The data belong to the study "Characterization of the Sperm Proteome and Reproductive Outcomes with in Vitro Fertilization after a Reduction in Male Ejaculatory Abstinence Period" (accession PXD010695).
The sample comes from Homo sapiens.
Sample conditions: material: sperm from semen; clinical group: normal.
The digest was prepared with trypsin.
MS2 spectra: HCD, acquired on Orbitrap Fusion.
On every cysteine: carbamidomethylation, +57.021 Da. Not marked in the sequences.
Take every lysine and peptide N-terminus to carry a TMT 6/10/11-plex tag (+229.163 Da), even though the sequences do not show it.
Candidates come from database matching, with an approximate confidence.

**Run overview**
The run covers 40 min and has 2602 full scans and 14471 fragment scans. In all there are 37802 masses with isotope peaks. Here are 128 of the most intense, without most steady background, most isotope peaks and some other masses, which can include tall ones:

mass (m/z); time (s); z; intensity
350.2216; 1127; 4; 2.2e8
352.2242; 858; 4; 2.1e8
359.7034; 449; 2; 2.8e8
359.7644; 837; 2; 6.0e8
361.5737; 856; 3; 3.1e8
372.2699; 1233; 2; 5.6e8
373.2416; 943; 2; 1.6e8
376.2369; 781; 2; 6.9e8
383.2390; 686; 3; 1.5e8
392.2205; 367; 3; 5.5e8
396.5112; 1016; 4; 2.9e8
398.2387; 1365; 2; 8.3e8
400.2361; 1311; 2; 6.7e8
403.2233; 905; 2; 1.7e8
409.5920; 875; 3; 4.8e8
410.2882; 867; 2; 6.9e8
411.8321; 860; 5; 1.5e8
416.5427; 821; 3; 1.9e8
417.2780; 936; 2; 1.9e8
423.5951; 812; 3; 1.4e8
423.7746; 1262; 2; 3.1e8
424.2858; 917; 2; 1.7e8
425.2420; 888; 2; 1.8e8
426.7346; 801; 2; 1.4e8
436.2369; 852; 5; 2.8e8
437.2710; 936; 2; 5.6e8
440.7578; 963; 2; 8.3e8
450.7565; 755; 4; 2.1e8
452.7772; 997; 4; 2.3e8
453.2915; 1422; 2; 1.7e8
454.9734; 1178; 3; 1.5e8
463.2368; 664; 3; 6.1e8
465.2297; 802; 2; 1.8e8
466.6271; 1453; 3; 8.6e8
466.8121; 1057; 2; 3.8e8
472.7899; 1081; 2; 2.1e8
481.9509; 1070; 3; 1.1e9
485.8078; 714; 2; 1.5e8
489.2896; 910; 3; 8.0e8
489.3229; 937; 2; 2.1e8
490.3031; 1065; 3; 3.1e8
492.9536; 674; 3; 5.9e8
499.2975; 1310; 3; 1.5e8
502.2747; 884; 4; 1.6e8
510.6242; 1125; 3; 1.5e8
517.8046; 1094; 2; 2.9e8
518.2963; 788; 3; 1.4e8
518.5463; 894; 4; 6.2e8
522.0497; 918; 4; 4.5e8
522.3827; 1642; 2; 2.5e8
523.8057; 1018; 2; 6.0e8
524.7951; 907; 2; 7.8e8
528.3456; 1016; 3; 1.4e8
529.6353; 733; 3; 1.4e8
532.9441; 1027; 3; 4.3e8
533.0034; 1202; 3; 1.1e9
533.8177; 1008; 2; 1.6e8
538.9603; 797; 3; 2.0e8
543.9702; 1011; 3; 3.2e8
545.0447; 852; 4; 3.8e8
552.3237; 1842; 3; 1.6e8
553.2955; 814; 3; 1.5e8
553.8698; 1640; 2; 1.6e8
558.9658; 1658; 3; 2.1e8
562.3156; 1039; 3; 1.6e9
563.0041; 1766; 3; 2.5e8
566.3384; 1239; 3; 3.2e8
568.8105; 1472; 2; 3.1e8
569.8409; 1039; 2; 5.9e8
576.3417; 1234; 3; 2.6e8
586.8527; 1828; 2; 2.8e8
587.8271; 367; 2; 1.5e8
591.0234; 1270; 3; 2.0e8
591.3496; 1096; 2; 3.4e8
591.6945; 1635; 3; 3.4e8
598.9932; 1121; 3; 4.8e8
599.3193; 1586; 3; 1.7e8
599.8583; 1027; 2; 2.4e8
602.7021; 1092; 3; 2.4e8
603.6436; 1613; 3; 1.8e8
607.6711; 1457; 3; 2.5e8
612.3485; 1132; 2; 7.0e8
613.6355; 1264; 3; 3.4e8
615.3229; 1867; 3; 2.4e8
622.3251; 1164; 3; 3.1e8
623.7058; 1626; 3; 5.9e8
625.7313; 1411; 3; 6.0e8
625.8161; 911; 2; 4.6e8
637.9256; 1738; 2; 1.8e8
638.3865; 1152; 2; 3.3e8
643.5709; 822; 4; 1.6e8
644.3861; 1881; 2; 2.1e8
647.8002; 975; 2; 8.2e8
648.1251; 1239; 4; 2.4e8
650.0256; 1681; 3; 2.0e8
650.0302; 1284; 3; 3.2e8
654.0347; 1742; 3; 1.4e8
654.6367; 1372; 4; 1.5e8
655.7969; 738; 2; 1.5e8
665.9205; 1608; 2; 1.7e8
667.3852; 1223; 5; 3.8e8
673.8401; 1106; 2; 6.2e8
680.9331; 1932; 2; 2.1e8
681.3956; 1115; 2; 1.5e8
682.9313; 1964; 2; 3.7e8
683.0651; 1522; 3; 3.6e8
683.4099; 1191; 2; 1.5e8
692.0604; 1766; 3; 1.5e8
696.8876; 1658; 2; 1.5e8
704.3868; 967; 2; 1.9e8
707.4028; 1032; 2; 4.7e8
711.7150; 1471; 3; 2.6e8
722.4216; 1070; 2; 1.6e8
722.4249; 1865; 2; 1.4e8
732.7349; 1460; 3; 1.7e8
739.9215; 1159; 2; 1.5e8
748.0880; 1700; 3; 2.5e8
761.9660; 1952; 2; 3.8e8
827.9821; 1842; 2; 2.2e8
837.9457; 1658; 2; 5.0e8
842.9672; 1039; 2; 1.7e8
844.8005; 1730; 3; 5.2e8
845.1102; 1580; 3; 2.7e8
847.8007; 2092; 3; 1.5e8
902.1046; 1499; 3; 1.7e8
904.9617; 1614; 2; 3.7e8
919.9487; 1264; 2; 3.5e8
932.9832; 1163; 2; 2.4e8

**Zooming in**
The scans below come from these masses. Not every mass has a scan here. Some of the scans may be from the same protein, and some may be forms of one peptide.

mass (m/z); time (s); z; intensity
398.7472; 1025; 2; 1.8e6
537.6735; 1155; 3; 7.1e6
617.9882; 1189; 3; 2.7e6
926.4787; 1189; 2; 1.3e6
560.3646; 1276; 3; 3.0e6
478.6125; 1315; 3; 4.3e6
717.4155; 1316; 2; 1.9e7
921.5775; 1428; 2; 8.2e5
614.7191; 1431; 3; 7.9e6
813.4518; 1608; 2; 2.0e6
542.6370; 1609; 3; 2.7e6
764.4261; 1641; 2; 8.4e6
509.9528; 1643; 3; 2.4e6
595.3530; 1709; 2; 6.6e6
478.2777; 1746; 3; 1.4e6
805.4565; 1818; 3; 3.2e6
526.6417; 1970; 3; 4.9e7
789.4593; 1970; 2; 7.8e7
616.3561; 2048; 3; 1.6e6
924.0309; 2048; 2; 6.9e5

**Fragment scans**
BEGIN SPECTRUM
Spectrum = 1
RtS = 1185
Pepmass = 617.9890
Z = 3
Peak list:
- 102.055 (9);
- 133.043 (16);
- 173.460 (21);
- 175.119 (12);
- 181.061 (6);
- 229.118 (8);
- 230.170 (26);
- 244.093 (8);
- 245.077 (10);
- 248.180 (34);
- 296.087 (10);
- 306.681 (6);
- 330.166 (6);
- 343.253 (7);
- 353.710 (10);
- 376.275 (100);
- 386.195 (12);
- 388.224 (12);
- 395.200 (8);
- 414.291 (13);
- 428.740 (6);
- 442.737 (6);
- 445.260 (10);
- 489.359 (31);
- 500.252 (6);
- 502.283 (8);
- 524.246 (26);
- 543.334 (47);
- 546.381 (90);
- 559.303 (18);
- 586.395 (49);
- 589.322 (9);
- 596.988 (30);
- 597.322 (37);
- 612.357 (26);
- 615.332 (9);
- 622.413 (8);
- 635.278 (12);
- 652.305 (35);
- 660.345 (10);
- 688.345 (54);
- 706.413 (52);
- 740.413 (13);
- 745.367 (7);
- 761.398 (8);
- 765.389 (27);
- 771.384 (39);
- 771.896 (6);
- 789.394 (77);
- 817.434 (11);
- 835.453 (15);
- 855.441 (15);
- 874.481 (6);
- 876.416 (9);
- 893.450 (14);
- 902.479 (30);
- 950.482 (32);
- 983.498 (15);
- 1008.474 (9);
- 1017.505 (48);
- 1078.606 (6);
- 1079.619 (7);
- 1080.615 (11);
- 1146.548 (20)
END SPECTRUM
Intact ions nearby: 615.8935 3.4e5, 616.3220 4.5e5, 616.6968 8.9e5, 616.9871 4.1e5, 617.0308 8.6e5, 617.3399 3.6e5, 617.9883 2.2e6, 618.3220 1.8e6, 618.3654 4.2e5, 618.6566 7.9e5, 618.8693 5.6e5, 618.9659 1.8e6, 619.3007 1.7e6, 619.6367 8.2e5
Fragment matches: 376.275 is y1; 546.381 is y3; 789.394 is b6; 688.345 is b5; 706.413 is y4; 1017.505 is b8; 771.384 is b6-H2O; 950.482 is y6; 489.359 is y2; 902.479 is b7; 230.170 is whole tag; 1146.548 is b9; 559.303 is b4; 133.043 is imm(C(cam)); 835.453 is y5; 245.077 is internal-DE; 353.710 is y4(2+); 445.260 is b2; 102.055 is imm(E); 244.093 is internal-GGE; 502.283 is b3; 229.118 is internal-LD; 761.398 is a6; 874.481 is a7; 330.166 is internal-TLD
Peptide call: SQGGETLDECGLK - high, 99%

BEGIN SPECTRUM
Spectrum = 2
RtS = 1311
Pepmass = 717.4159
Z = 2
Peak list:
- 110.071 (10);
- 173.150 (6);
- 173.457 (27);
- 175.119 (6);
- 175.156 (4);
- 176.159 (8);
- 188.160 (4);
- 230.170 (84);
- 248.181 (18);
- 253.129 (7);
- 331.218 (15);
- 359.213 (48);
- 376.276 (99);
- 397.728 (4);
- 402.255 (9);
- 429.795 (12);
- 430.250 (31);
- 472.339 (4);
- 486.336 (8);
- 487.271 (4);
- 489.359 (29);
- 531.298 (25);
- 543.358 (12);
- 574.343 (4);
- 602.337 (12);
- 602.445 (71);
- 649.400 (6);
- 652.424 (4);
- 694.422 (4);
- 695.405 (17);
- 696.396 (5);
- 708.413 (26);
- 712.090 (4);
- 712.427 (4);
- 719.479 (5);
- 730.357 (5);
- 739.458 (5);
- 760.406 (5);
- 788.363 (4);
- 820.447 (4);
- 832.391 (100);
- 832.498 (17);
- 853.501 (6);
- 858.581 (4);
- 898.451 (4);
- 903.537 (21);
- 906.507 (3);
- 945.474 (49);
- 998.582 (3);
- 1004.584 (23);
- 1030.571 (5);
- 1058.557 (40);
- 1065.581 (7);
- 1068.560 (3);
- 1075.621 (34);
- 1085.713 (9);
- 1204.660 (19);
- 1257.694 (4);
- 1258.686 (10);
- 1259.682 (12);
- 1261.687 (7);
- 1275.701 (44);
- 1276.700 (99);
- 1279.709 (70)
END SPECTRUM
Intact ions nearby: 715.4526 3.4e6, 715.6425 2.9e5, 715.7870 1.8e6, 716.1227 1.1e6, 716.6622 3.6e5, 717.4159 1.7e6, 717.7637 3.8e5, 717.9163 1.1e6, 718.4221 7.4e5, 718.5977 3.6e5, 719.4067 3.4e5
Fragment matches: 832.391 is b6; 376.276 is y1; 230.170 is whole tag; 602.445 is y3; 945.474 is b7; 359.213 is b1; 1058.557 is b8; 1075.621 is y8; 430.250 is b2; 489.359 is y2; 708.413 is precursor-H2O(2+); 531.298 is b3; 1004.584 is y7; 903.537 is y6; 832.498 is y5; 331.218 is a1; 602.337 is b4; 402.255 is a2; 574.343 is a4
Peptide call: EATADDLIK - high, 99%

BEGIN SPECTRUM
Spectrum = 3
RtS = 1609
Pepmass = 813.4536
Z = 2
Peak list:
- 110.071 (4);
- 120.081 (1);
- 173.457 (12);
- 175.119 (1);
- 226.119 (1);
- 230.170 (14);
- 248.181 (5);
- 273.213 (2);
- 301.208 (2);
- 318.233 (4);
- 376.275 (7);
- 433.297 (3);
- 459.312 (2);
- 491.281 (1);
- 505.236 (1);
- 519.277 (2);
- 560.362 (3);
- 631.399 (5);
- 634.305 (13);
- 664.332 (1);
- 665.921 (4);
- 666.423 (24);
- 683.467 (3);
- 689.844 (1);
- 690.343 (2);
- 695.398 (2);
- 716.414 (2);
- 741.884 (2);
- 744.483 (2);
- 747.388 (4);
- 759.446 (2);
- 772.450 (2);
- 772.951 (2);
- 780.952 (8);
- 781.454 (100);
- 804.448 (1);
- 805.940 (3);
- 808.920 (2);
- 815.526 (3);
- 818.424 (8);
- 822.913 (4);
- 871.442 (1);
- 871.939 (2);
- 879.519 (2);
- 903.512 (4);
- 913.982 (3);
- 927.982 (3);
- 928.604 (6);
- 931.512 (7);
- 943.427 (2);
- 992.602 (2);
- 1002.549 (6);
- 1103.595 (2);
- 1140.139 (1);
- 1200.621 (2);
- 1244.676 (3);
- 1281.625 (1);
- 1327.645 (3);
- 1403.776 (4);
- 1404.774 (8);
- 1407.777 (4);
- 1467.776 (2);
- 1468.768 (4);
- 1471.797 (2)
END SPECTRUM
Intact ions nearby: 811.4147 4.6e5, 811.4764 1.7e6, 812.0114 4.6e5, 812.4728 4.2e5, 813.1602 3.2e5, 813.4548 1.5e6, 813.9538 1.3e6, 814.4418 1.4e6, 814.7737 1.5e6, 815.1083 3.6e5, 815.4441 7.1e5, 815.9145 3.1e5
Fragment matches: 781.454 is precursor-CH4SO(2+); 230.170 is whole tag; 634.305 is b3; 818.424 is b5; 931.512 is b6; 376.275 is y1; 928.604 is y7-CH4SO; 1002.549 is b7; 631.399 is y4-CH4SO; 747.388 is b4; 903.512 is a6; 815.526 is y6-CH4SO; 560.362 is y3-CH4SO; 744.483 is y5-CH4SO; 695.398 is y4; 459.312 is y2-CH4SO; 1103.595 is b8; 273.213 is a1; 992.602 is y7; 301.208 is b1; 519.277 is b2; 879.519 is y6; 804.448 is precursor-H2O(2+); 491.281 is a2
Peptide call: AW(+31.99)DIAIATM(+15.99)K - fairly high, 90%

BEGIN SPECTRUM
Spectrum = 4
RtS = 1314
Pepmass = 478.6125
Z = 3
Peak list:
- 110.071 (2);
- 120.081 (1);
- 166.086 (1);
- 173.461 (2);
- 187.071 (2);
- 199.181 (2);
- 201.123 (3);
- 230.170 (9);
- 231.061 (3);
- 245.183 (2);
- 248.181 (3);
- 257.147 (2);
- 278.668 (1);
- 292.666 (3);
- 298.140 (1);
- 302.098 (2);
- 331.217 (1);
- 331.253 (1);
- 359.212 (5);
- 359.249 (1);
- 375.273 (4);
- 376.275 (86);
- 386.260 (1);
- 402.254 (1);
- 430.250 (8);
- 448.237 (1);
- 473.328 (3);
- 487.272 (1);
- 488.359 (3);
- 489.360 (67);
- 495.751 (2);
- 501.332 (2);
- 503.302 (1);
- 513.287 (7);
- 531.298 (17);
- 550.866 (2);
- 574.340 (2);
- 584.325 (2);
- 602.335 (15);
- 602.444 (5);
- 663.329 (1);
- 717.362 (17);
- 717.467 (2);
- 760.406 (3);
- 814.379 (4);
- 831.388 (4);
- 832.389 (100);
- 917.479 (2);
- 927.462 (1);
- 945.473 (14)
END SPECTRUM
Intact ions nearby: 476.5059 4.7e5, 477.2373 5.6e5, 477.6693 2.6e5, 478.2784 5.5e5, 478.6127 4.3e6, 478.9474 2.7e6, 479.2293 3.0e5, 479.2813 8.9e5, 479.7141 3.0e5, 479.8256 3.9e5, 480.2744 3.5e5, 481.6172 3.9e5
Same neutral mass as scan 2, in a different charge state and at about the same time. The peaks in common include that scan's b2, b3, b4, b6, b7, y1, y2 and y3.
Fragment matches: 832.389 is b6; 376.275 is y1; 489.360 is y2; 717.362 is b5; 531.298 is b3; 602.335 is b4; 945.473 is b7; 230.170 is whole tag; 430.250 is b2; 513.287 is b3-H2O; 359.212 is b1; 602.444 is y3; 814.379 is b6-H2O; 231.061 is internal-DD; 717.467 is y4; 245.183 is y2(2+); 187.071 is internal-AD; 302.098 is internal-ADD; 917.479 is a7; 574.340 is a4; 584.325 is b4-H2O; 503.302 is a3; 359.249 is y1-NH3; 927.462 is b7-H2O; 402.254 is a2; 331.217 is a1
Peptide call: EATADDLIK - high, 99%

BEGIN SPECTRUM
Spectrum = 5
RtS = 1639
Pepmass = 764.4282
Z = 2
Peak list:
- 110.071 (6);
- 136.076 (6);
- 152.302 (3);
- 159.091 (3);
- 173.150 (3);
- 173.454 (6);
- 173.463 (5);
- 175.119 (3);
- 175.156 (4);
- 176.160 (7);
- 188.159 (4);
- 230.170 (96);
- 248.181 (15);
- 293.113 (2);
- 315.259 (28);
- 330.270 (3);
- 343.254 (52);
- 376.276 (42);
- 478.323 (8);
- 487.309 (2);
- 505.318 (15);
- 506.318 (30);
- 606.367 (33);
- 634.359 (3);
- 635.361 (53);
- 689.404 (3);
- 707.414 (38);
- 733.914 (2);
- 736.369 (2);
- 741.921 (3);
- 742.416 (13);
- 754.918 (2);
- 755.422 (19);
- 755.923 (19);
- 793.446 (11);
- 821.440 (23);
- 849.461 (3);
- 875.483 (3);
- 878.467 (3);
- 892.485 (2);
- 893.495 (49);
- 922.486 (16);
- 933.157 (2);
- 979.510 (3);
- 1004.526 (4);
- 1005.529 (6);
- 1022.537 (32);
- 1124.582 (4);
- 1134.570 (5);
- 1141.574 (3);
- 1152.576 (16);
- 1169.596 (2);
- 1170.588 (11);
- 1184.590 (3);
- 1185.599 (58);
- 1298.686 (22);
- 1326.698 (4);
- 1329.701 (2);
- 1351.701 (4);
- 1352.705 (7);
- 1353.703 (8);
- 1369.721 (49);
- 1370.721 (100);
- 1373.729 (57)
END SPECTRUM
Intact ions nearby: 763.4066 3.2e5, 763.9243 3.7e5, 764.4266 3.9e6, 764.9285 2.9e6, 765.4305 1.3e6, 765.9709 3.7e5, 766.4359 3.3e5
Fragment matches: 230.170 is whole tag; 1185.599 is y7; 635.361 is b3; 343.254 is b1; 893.495 is y5; 376.276 is y1; 707.414 is y4; 606.367 is y3; 1022.537 is y6; 506.318 is b2; 315.259 is a1; 821.440 is b4; 755.923 is precursor-H2O(2+) isotope; 755.422 is precursor-H2O(2+); 1152.576 is b7; 922.486 is b5; 505.318 is y2; 793.446 is a4; 478.323 is a2; 136.076 is imm(Y); 1005.529 is b6-H2O; 1134.570 is b7-H2O; 1124.582 is a7; 1004.526 is y6-H2O; 159.091 is imm(W); 689.404 is y4-H2O; 875.483 is y5-H2O; 293.113 is internal-YE; 487.309 is y2-H2O
Peptide call: LYEWTTEK - high, 99%

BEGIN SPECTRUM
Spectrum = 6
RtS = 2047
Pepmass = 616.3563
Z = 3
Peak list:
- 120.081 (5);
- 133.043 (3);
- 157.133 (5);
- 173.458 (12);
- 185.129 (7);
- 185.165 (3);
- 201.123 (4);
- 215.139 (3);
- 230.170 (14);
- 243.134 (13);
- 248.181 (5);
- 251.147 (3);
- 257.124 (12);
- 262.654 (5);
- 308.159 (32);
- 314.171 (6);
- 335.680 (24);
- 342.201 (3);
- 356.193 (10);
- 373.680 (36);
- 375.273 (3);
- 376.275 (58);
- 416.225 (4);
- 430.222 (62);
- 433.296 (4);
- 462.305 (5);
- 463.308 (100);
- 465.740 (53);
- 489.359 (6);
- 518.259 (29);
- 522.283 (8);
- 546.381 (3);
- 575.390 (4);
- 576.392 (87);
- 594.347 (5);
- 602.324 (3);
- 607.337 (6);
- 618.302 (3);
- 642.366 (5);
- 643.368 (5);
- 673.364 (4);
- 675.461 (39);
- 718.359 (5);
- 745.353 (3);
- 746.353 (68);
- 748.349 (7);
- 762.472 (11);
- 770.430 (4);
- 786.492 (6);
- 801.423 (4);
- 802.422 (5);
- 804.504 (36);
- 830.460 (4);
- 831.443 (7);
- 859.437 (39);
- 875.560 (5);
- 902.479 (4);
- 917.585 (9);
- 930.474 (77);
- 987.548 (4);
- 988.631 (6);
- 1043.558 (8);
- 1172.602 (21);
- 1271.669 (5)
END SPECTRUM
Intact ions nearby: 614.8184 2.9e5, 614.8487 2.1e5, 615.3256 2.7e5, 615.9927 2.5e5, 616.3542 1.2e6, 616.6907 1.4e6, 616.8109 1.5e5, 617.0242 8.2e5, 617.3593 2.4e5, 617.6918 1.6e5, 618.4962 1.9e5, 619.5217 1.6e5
Fragment matches: 463.308 is y2; 576.392 is y3; 930.474 is b7; 746.353 is b5; 376.275 is y1; 675.461 is y4; 859.437 is b6; 804.504 is y5; 518.259 is b3; 1172.602 is b9; 230.170 is whole tag; 243.134 is internal-LE; 917.585 is y6; 1043.558 is b8; 185.129 is internal-LA; 831.443 is a6; 786.492 is y5-H2O; 988.631 is y7; 314.171 is internal-ALE; 157.133 is internal-LA-CO; 1271.669 is b10; 718.359 is a5; 201.123 is internal-LS; 902.479 is a7; 215.139 is internal-LE-CO; 342.201 is internal-LEV; 133.043 is imm(C(cam))
Peptide call: AGCPMLALEVLSK - high, 99%

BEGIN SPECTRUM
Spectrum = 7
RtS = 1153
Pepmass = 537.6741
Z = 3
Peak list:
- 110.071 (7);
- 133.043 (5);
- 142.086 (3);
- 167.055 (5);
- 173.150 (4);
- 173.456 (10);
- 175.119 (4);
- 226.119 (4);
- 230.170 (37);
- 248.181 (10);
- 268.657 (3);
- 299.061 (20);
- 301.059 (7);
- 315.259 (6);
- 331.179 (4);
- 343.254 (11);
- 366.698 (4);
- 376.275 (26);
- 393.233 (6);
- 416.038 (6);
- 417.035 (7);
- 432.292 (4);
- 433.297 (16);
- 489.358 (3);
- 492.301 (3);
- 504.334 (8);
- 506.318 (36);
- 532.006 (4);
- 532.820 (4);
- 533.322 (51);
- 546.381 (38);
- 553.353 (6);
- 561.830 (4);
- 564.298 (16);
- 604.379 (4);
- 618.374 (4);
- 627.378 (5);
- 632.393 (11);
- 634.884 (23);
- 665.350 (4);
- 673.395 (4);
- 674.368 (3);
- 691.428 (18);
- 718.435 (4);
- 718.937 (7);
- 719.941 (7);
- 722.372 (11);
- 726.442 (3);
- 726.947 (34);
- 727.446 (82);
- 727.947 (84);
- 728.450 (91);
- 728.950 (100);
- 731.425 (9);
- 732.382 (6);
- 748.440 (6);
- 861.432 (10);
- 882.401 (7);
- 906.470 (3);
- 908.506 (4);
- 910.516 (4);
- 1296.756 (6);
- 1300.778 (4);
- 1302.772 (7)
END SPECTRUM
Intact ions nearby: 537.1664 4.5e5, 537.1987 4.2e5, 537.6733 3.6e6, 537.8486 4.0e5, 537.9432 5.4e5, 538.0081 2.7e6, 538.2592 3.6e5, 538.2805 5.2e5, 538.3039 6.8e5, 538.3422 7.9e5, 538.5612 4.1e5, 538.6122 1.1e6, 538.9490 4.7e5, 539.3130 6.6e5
Fragment matches: 533.322 is b5(2+); 546.381 is y3; 230.170 is whole tag; 506.318 is b2; 376.275 is y1; 634.884 is y7(2+); 343.254 is b1; 315.259 is a1; 748.440 is y5; 553.353 is y6(2+); 432.292 is b3(2+); 561.830 is b6(2+); 618.374 is b7(2+); 489.358 is y2
Peptide call: IYKSDGIK - high, 99%

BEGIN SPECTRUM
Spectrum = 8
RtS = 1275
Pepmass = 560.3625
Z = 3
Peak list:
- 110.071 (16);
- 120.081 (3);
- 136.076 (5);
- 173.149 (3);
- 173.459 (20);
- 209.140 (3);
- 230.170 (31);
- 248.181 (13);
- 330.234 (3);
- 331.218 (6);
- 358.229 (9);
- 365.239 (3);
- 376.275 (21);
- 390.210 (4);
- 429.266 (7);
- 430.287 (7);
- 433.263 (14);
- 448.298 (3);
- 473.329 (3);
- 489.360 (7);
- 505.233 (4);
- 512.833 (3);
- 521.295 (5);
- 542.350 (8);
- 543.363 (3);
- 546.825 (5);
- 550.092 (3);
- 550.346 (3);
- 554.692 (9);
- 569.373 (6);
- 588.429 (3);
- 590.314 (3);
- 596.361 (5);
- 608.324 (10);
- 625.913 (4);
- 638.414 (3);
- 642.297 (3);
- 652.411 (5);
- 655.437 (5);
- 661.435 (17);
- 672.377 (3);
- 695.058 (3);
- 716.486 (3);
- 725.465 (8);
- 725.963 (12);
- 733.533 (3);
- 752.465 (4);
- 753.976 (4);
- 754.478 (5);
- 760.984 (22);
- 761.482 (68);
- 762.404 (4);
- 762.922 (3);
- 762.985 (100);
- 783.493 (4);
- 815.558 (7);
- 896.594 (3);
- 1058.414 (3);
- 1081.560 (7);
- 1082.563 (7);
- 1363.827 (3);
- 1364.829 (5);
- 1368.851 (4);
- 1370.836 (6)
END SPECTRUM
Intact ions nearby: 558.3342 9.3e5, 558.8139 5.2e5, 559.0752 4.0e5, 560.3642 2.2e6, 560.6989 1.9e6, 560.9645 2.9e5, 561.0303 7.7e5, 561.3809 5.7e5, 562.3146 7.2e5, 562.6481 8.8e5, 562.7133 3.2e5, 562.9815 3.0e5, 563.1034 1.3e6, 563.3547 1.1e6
Fragment matches: 230.170 is whole tag; 376.275 is y1; 661.435 is y7(2+); 554.692 is precursor-NH3(3+); 358.229 is b1; 542.350 is b3; 429.266 is b2; 569.373 is y5(2+); 655.437 is b4; 136.076 is imm(Y); 652.411 is b7(2+); 625.913 is y6(2+); 783.493 is b5; 512.833 is y4(2+); 896.594 is y3; 330.234 is a1; 638.414 is b4-NH3; 733.533 is y2
Peptide call: QALLQYKK - fairly high, 90%

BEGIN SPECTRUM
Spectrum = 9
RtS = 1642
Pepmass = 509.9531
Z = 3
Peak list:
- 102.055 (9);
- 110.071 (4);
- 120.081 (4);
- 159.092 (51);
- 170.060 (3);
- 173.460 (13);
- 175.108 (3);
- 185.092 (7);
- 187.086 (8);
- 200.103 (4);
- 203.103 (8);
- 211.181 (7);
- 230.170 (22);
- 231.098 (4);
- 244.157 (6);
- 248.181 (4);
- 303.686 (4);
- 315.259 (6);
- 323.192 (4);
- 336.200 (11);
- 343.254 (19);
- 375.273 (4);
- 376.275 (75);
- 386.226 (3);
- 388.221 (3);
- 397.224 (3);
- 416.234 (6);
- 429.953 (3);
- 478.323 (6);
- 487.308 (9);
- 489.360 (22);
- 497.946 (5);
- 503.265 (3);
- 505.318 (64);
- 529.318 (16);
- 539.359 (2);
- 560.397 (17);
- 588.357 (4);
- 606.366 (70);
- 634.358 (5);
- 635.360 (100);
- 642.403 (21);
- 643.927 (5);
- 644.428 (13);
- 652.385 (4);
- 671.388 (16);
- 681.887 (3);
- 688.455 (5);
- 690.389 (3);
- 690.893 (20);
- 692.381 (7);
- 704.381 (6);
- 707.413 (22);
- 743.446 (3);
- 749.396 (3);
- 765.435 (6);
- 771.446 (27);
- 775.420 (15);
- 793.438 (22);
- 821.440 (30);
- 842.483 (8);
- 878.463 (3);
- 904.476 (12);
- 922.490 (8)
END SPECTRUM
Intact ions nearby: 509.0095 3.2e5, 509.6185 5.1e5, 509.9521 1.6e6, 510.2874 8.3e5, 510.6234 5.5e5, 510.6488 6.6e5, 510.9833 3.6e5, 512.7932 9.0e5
Same neutral mass as scan 5, in a different charge state and at about the same time. Recurring here: that scan's b1, b3, b4, b5, y1, y2, y3 and y4.
Fragment matches: 635.360 is b3; 376.275 is y1; 606.366 is y3; 505.318 is y2; 159.092 is imm(W); 821.440 is b4; 230.170 is whole tag; 707.413 is y4; 343.254 is b1; 904.476 is b5-H2O; 487.308 is y2-H2O; 102.055 is imm(E); 922.490 is b5; 203.103 is internal-TT; 185.092 is internal-TT-H2O; 478.323 is a2; 244.157 is y2-H2O(2+); 315.259 is a1; 588.357 is y3-H2O; 303.686 is y3(2+); 231.098 is internal-TE; 175.108 is internal-TT-CO; 690.389 is y4-NH3
Peptide call: LYEWTTEK - high, 99%

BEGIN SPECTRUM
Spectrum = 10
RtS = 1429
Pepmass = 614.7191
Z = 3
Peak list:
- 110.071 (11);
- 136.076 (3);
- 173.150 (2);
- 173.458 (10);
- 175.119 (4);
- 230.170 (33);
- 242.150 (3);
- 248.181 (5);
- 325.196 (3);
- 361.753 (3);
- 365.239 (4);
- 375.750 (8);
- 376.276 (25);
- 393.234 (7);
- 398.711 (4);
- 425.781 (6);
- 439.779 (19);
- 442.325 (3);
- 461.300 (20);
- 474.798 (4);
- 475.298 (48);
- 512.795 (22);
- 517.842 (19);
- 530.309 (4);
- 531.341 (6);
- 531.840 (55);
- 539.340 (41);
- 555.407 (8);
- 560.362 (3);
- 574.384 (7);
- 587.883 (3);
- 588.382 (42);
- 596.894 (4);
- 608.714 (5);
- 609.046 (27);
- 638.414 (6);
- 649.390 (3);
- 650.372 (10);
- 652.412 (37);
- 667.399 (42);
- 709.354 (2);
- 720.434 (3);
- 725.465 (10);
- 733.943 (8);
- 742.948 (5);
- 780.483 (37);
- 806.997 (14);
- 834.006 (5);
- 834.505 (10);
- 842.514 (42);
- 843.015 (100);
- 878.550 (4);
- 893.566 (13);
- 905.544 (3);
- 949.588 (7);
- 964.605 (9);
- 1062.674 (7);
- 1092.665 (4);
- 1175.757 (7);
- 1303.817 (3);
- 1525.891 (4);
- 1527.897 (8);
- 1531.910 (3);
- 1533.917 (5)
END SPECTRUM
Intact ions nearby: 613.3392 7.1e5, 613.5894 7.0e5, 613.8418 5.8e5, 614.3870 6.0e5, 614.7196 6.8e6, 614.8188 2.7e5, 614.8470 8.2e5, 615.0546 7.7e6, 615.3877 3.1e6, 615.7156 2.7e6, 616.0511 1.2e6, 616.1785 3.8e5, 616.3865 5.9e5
Fragment matches: 531.840 is b5(2+); 475.298 is b4(2+); 667.399 is y3; 588.382 is b6(2+); 539.340 is y2; 780.483 is y4; 652.412 is b7(2+); 230.170 is whole tag; 609.046 is precursor-NH3(3+); 376.276 is y1; 439.779 is b3(2+); 893.566 is y5; 650.372 is y3-NH3; 725.465 is y8(2+); 964.605 is y6; 375.750 is b2(2+); 733.943 is b8(2+); 1062.674 is b5; 393.234 is b1; 949.588 is b4; 1175.757 is b6; 608.714 is precursor-H2O(3+); 1092.665 is y7; 878.550 is b3; 365.239 is a1; 1303.817 is b7; 136.076 is imm(Y); 242.150 is internal-LQ; 649.390 is y3-H2O
Peptide call: YKQALLQYK - high, 99%

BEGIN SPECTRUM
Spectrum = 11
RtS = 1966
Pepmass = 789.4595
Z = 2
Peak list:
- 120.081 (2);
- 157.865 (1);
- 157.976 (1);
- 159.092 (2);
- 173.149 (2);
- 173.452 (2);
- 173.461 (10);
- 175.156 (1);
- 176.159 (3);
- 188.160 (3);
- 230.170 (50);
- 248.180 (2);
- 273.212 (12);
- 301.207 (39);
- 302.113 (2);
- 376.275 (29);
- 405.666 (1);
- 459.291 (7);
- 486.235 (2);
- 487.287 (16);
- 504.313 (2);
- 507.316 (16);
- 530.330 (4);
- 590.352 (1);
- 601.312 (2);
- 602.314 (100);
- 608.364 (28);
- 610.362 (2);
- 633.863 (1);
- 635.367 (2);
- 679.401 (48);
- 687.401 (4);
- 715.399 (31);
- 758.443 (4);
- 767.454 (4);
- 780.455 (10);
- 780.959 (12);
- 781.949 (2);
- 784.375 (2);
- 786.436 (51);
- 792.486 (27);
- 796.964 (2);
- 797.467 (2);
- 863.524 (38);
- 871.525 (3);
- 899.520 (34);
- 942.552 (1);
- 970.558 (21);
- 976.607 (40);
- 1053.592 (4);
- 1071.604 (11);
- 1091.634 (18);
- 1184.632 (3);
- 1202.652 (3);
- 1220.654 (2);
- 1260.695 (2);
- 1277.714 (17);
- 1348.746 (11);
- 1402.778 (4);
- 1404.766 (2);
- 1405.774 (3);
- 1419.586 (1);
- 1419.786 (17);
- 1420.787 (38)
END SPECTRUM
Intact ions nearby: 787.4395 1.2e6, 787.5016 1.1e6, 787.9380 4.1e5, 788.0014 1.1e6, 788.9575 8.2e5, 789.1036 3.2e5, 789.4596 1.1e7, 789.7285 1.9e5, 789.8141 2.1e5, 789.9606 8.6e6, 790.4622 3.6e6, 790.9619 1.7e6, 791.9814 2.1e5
Fragment matches: 602.314 is b3; 786.436 is b5; 230.170 is whole tag; 679.401 is y4; 976.607 is y7; 301.207 is b1; 863.524 is y6; 899.520 is b6; 715.399 is b4; 376.275 is y1; 608.364 is y3; 792.486 is y5; 970.558 is b7; 1091.634 is y8; 1277.714 is y9; 507.316 is y2; 487.287 is b2; 273.212 is a1; 780.959 is precursor-H2O(2+) isotope; 1071.604 is b8; 780.455 is precursor-H2O(2+); 459.291 is a2; 1053.592 is b8-H2O; 758.443 is a5; 687.401 is a4; 1184.632 is b9-H2O; 871.525 is a6; 1202.652 is b9; 486.235 is internal-WDIA; 159.092 is imm(W); 1260.695 is y9-NH3; 302.113 is internal-WD; 590.352 is y3-H2O
Peptide call: AWDIAIATMK - high, 99%

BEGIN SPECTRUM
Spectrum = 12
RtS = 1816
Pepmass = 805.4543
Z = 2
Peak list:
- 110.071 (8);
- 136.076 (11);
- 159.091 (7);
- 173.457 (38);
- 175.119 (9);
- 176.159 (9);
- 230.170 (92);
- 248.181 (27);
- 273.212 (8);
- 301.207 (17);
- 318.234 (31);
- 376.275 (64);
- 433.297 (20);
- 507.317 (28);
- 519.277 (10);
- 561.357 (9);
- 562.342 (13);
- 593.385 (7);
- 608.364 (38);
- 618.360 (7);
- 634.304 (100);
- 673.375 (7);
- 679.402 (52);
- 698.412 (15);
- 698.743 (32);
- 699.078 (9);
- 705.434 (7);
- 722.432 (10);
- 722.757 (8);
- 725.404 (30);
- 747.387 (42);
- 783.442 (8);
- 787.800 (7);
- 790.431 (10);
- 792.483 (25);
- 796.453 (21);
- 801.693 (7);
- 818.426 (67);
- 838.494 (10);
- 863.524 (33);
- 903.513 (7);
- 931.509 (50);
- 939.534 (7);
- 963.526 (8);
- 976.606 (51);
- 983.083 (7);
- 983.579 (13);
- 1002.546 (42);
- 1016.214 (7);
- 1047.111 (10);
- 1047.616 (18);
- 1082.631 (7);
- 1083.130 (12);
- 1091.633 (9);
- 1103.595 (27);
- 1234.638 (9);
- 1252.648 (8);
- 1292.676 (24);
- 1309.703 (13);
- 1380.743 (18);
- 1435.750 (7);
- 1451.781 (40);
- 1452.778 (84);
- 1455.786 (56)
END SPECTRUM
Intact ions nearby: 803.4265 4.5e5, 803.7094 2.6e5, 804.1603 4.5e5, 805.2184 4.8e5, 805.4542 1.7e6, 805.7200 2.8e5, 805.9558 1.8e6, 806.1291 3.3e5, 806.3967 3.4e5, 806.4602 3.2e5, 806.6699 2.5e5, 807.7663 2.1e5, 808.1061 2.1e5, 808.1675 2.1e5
Compared with scan 3, this peptide measures about 16.00 Da lighter. Recurring here: that scan's b2, b3, b4, b5, b6, b7, b8 and y1. Moved by the same mass: scan 3's y4 to 679.402, y6 to 863.524, y7 to 976.606.
Fragment matches: 634.304 is b3; 230.170 is whole tag; 818.426 is b5; 376.275 is y1; 679.402 is y4; 976.606 is y7; 931.509 is b6; 747.387 is b4; 1002.546 is b7; 608.364 is y3; 863.524 is y6; 507.317 is y2; 1103.595 is b8; 792.483 is y5; 1292.676 is y9-NH3; 796.453 is precursor-H2O(2+); 301.207 is b1; 1309.703 is y9; 790.431 is a5; 519.277 is b2; 1091.633 is y8; 1234.638 is b9; 273.212 is a1; 159.091 is imm(W); 903.513 is a6
Peptide call: AW(+31.99)DIAIATMK - fairly high, 90%

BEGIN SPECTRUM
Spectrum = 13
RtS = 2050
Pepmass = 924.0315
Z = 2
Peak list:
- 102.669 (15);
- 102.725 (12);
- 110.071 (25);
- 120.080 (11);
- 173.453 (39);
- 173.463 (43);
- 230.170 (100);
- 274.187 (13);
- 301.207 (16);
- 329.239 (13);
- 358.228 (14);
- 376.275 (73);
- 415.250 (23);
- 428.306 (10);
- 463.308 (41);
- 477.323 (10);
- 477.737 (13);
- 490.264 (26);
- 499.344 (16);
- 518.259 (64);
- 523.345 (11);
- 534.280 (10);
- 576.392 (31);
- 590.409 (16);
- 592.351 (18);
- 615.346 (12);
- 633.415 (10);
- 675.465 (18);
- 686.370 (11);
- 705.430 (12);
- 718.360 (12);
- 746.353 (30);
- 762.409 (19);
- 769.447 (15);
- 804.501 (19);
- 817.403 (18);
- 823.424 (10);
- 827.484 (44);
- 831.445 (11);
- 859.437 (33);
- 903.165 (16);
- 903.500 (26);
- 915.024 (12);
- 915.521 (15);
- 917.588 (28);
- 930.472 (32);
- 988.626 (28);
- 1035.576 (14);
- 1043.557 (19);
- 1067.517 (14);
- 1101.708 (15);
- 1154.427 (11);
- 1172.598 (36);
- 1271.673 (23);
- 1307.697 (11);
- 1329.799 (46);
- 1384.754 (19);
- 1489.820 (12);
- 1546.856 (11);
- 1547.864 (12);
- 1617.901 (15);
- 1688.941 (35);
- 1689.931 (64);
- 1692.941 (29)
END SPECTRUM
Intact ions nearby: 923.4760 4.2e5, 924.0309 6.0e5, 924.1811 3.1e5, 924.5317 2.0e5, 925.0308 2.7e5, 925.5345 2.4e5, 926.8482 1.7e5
The same neutral mass as scan 6, at another charge and at about the same time. The peaks in common include that scan's b10, y1, y2, y3, y4, y5, y6 and y7.
Fragment matches: 230.170 is whole tag; 376.275 is y1; 518.259 is b3; 1329.799 is y10; 463.308 is y2; 1172.598 is b9; 859.437 is b6; 930.472 is b7; 576.392 is y3; 746.353 is b5; 988.626 is y7; 917.588 is y6; 490.264 is a3; 1271.673 is b10; 1384.754 is b11; 1043.557 is b8; 804.501 is y5; 675.465 is y4; 301.207 is b1; 1101.708 is y8; 915.521 is precursor-NH3(2+); 358.228 is b2; 1489.820 is y11; 915.024 is precursor-H2O(2+); 1547.864 is y12 isotope; 718.360 is a5; 831.445 is a6; 1546.856 is y12
Peptide call: AGCPMLALEVLSK - high, 99%

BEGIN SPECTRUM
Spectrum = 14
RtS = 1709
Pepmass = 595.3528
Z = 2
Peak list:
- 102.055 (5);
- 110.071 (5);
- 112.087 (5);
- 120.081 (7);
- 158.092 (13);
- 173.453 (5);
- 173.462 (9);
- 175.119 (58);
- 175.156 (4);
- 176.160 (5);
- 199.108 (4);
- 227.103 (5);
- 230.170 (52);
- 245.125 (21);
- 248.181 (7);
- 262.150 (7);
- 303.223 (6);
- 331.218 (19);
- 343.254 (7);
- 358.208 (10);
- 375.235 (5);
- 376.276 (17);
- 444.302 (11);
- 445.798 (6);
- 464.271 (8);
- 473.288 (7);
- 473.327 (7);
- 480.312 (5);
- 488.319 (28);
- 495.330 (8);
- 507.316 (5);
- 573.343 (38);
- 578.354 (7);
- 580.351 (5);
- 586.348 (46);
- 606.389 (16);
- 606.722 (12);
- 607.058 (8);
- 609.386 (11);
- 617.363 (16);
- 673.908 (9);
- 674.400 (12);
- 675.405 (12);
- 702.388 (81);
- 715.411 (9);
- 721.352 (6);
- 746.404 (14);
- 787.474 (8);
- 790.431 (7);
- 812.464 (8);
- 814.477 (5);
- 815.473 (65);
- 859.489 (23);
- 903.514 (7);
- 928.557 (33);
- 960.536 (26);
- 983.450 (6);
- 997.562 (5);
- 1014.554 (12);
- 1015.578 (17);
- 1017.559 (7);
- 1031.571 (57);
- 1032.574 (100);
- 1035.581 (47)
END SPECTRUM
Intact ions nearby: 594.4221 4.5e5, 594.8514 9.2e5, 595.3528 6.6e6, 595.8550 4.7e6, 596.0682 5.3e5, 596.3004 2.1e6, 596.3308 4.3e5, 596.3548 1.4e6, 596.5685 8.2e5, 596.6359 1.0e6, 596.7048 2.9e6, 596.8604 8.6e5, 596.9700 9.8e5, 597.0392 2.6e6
Fragment matches: 702.388 is b4; 815.473 is b5; 175.119 is y1; 230.170 is whole tag; 586.348 is precursor-H2O(2+); 573.343 is b3; 928.557 is b6; 488.319 is y4; 859.489 is y7; 245.125 is y2-NH3; 331.218 is b1; 1015.578 is b7; 617.363 is y5; 746.404 is y6; 158.092 is y1-NH3; 444.302 is b2; 358.208 is y3-NH3; 787.474 is a5; 262.150 is y2; 303.223 is a1; 375.235 is y3; 102.055 is imm(E); 112.087 is imm(R-NH3)
Peptide call: TLEEILSR - high, 99%
Probable second peptide in the scan: SFPCFDEPAMK (3+), giving 376.276 is y1; 464.271 is b2; 507.316 is y2; 578.354 is y3; 675.405 is y4; 721.352 is b4; 983.450 is b6

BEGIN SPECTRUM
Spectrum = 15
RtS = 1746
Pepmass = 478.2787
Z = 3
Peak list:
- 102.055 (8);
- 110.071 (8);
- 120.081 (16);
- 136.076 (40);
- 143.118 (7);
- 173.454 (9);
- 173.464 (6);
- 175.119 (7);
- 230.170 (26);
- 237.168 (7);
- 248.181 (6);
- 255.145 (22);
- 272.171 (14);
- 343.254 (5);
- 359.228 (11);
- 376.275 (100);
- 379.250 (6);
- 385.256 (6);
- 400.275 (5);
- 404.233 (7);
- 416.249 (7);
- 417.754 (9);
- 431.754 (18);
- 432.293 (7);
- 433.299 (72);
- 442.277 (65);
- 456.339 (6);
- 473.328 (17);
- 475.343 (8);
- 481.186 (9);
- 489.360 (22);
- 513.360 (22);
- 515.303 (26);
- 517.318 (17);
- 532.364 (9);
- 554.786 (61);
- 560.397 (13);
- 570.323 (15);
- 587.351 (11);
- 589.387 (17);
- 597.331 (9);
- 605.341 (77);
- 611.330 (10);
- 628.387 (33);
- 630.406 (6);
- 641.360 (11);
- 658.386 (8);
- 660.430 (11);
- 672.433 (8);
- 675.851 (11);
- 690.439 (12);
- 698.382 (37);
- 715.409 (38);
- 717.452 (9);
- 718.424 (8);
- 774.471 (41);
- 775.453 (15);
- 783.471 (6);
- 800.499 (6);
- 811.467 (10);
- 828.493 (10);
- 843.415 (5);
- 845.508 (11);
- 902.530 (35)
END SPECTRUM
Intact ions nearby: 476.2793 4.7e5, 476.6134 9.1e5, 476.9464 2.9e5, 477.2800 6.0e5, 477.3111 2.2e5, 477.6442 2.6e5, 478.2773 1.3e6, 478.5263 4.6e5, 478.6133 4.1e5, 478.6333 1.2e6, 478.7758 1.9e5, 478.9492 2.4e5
Fragment matches: 376.275 is y1; 715.409 is b4; 698.382 is b4-NH3; 230.170 is whole tag; 587.351 is b3; 828.493 is y5-H2O; 475.343 is y2; 718.424 is y4; 343.254 is b1
Peptide call: LM(+15.99)PQDQVK - fairly high, 95%

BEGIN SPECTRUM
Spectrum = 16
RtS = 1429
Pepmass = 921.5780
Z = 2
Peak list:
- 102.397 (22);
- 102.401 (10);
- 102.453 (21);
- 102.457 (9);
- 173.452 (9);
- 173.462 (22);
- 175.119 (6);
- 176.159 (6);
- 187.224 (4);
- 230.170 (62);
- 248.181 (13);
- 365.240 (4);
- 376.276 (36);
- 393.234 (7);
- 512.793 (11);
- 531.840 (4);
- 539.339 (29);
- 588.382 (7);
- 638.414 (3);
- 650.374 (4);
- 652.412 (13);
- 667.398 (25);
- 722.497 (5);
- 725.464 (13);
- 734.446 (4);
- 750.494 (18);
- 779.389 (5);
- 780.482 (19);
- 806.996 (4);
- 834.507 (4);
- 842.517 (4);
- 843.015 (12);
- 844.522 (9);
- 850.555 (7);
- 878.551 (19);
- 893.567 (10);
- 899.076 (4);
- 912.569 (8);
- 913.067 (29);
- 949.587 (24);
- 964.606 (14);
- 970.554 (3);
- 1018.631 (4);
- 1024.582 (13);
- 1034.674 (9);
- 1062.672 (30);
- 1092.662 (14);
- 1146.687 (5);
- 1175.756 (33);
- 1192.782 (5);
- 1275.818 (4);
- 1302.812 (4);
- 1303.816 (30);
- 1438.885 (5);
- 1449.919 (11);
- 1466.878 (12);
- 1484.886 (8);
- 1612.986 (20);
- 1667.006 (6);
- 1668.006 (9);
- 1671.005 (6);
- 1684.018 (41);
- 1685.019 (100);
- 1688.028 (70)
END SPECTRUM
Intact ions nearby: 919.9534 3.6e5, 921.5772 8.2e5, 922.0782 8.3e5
The same neutral mass as scan 10, at another charge and at about the same time. The peaks in common include scan 10's y1, y2, y3, y4, y5, y6, y7 and y8(2+).
Fragment matches: 230.170 is whole tag; 376.276 is y1; 1175.756 is b6; 1303.816 is b7; 1062.672 is b5; 913.067 is precursor-NH3(2+); 539.339 is y2; 667.398 is y3; 949.587 is b4; 878.551 is b3; 780.482 is y4; 750.494 is b2; 964.606 is y6; 1092.662 is y7; 652.412 is b7(2+); 725.464 is y8(2+); 1466.878 is b8; 1449.919 is y8; 893.567 is y5; 1034.674 is a5; 912.569 is precursor-H2O(2+); 393.234 is b1; 588.382 is b6(2+); 850.555 is a3; 722.497 is a2; 1438.885 is a8; 531.840 is b5(2+); 365.240 is a1; 650.374 is y3-NH3; 1275.818 is a7
Peptide call: YKQALLQYK - high, 99%

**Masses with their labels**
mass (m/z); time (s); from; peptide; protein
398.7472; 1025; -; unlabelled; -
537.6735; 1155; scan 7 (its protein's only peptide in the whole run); IYKSDGIK; SLC25A5 (rests on one peptide)
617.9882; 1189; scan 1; SQGGETLDECGLK; DMXL1
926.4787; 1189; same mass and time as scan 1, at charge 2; SQGGETLDECGLK; DMXL1
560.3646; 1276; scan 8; QALLQYKK; FKBP4
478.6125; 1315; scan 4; EATADDLIK; DDB1
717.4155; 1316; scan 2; EATADDLIK; DDB1
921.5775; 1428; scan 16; YKQALLQYK; FKBP4
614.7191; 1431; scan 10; YKQALLQYK; FKBP4
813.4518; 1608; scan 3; AW(+31.99)DIAIATM(+15.99)K; FKBP4
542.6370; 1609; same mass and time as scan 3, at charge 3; AW(+31.99)DIAIATM(+15.99)K; FKBP4
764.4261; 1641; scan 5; LYEWTTEK; DDB1
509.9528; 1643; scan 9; LYEWTTEK; DDB1
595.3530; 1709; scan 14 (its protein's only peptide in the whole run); TLEEILSR; TESK2 (rests on one peptide)
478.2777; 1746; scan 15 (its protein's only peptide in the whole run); LM(+15.99)PQDQVK; AKNA (rests on one peptide)
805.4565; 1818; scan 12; AW(+31.99)DIAIATMK; FKBP4
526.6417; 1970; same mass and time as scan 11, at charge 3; AWDIAIATMK; FKBP4
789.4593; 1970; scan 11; AWDIAIATMK; FKBP4
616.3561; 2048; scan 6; AGCPMLALEVLSK; DMXL1
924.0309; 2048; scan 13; AGCPMLALEVLSK; DMXL1

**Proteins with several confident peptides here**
- Scans 1, 6 and 13: 2 peptides of DmX-like protein 1 (DMXL1, Q9Y485). These scans cover residues 1530-1542 and 1868-1880 of its 3027 residues.
- Scans 2, 4, 5 and 9: 2 peptides of DNA damage-binding protein 1 (DDB1, Q16531). These scans cover residues 890-897 and 1123-1131 of its 1140 residues.
- Scans 3, 8, 10, 11, 12 and 16: 3 peptides of Peptidyl-prolyl cis-trans isomerase FKBP4 (FKBP4, Q02790). These scans cover residues 89-98 and 286-295 of its 459 residues.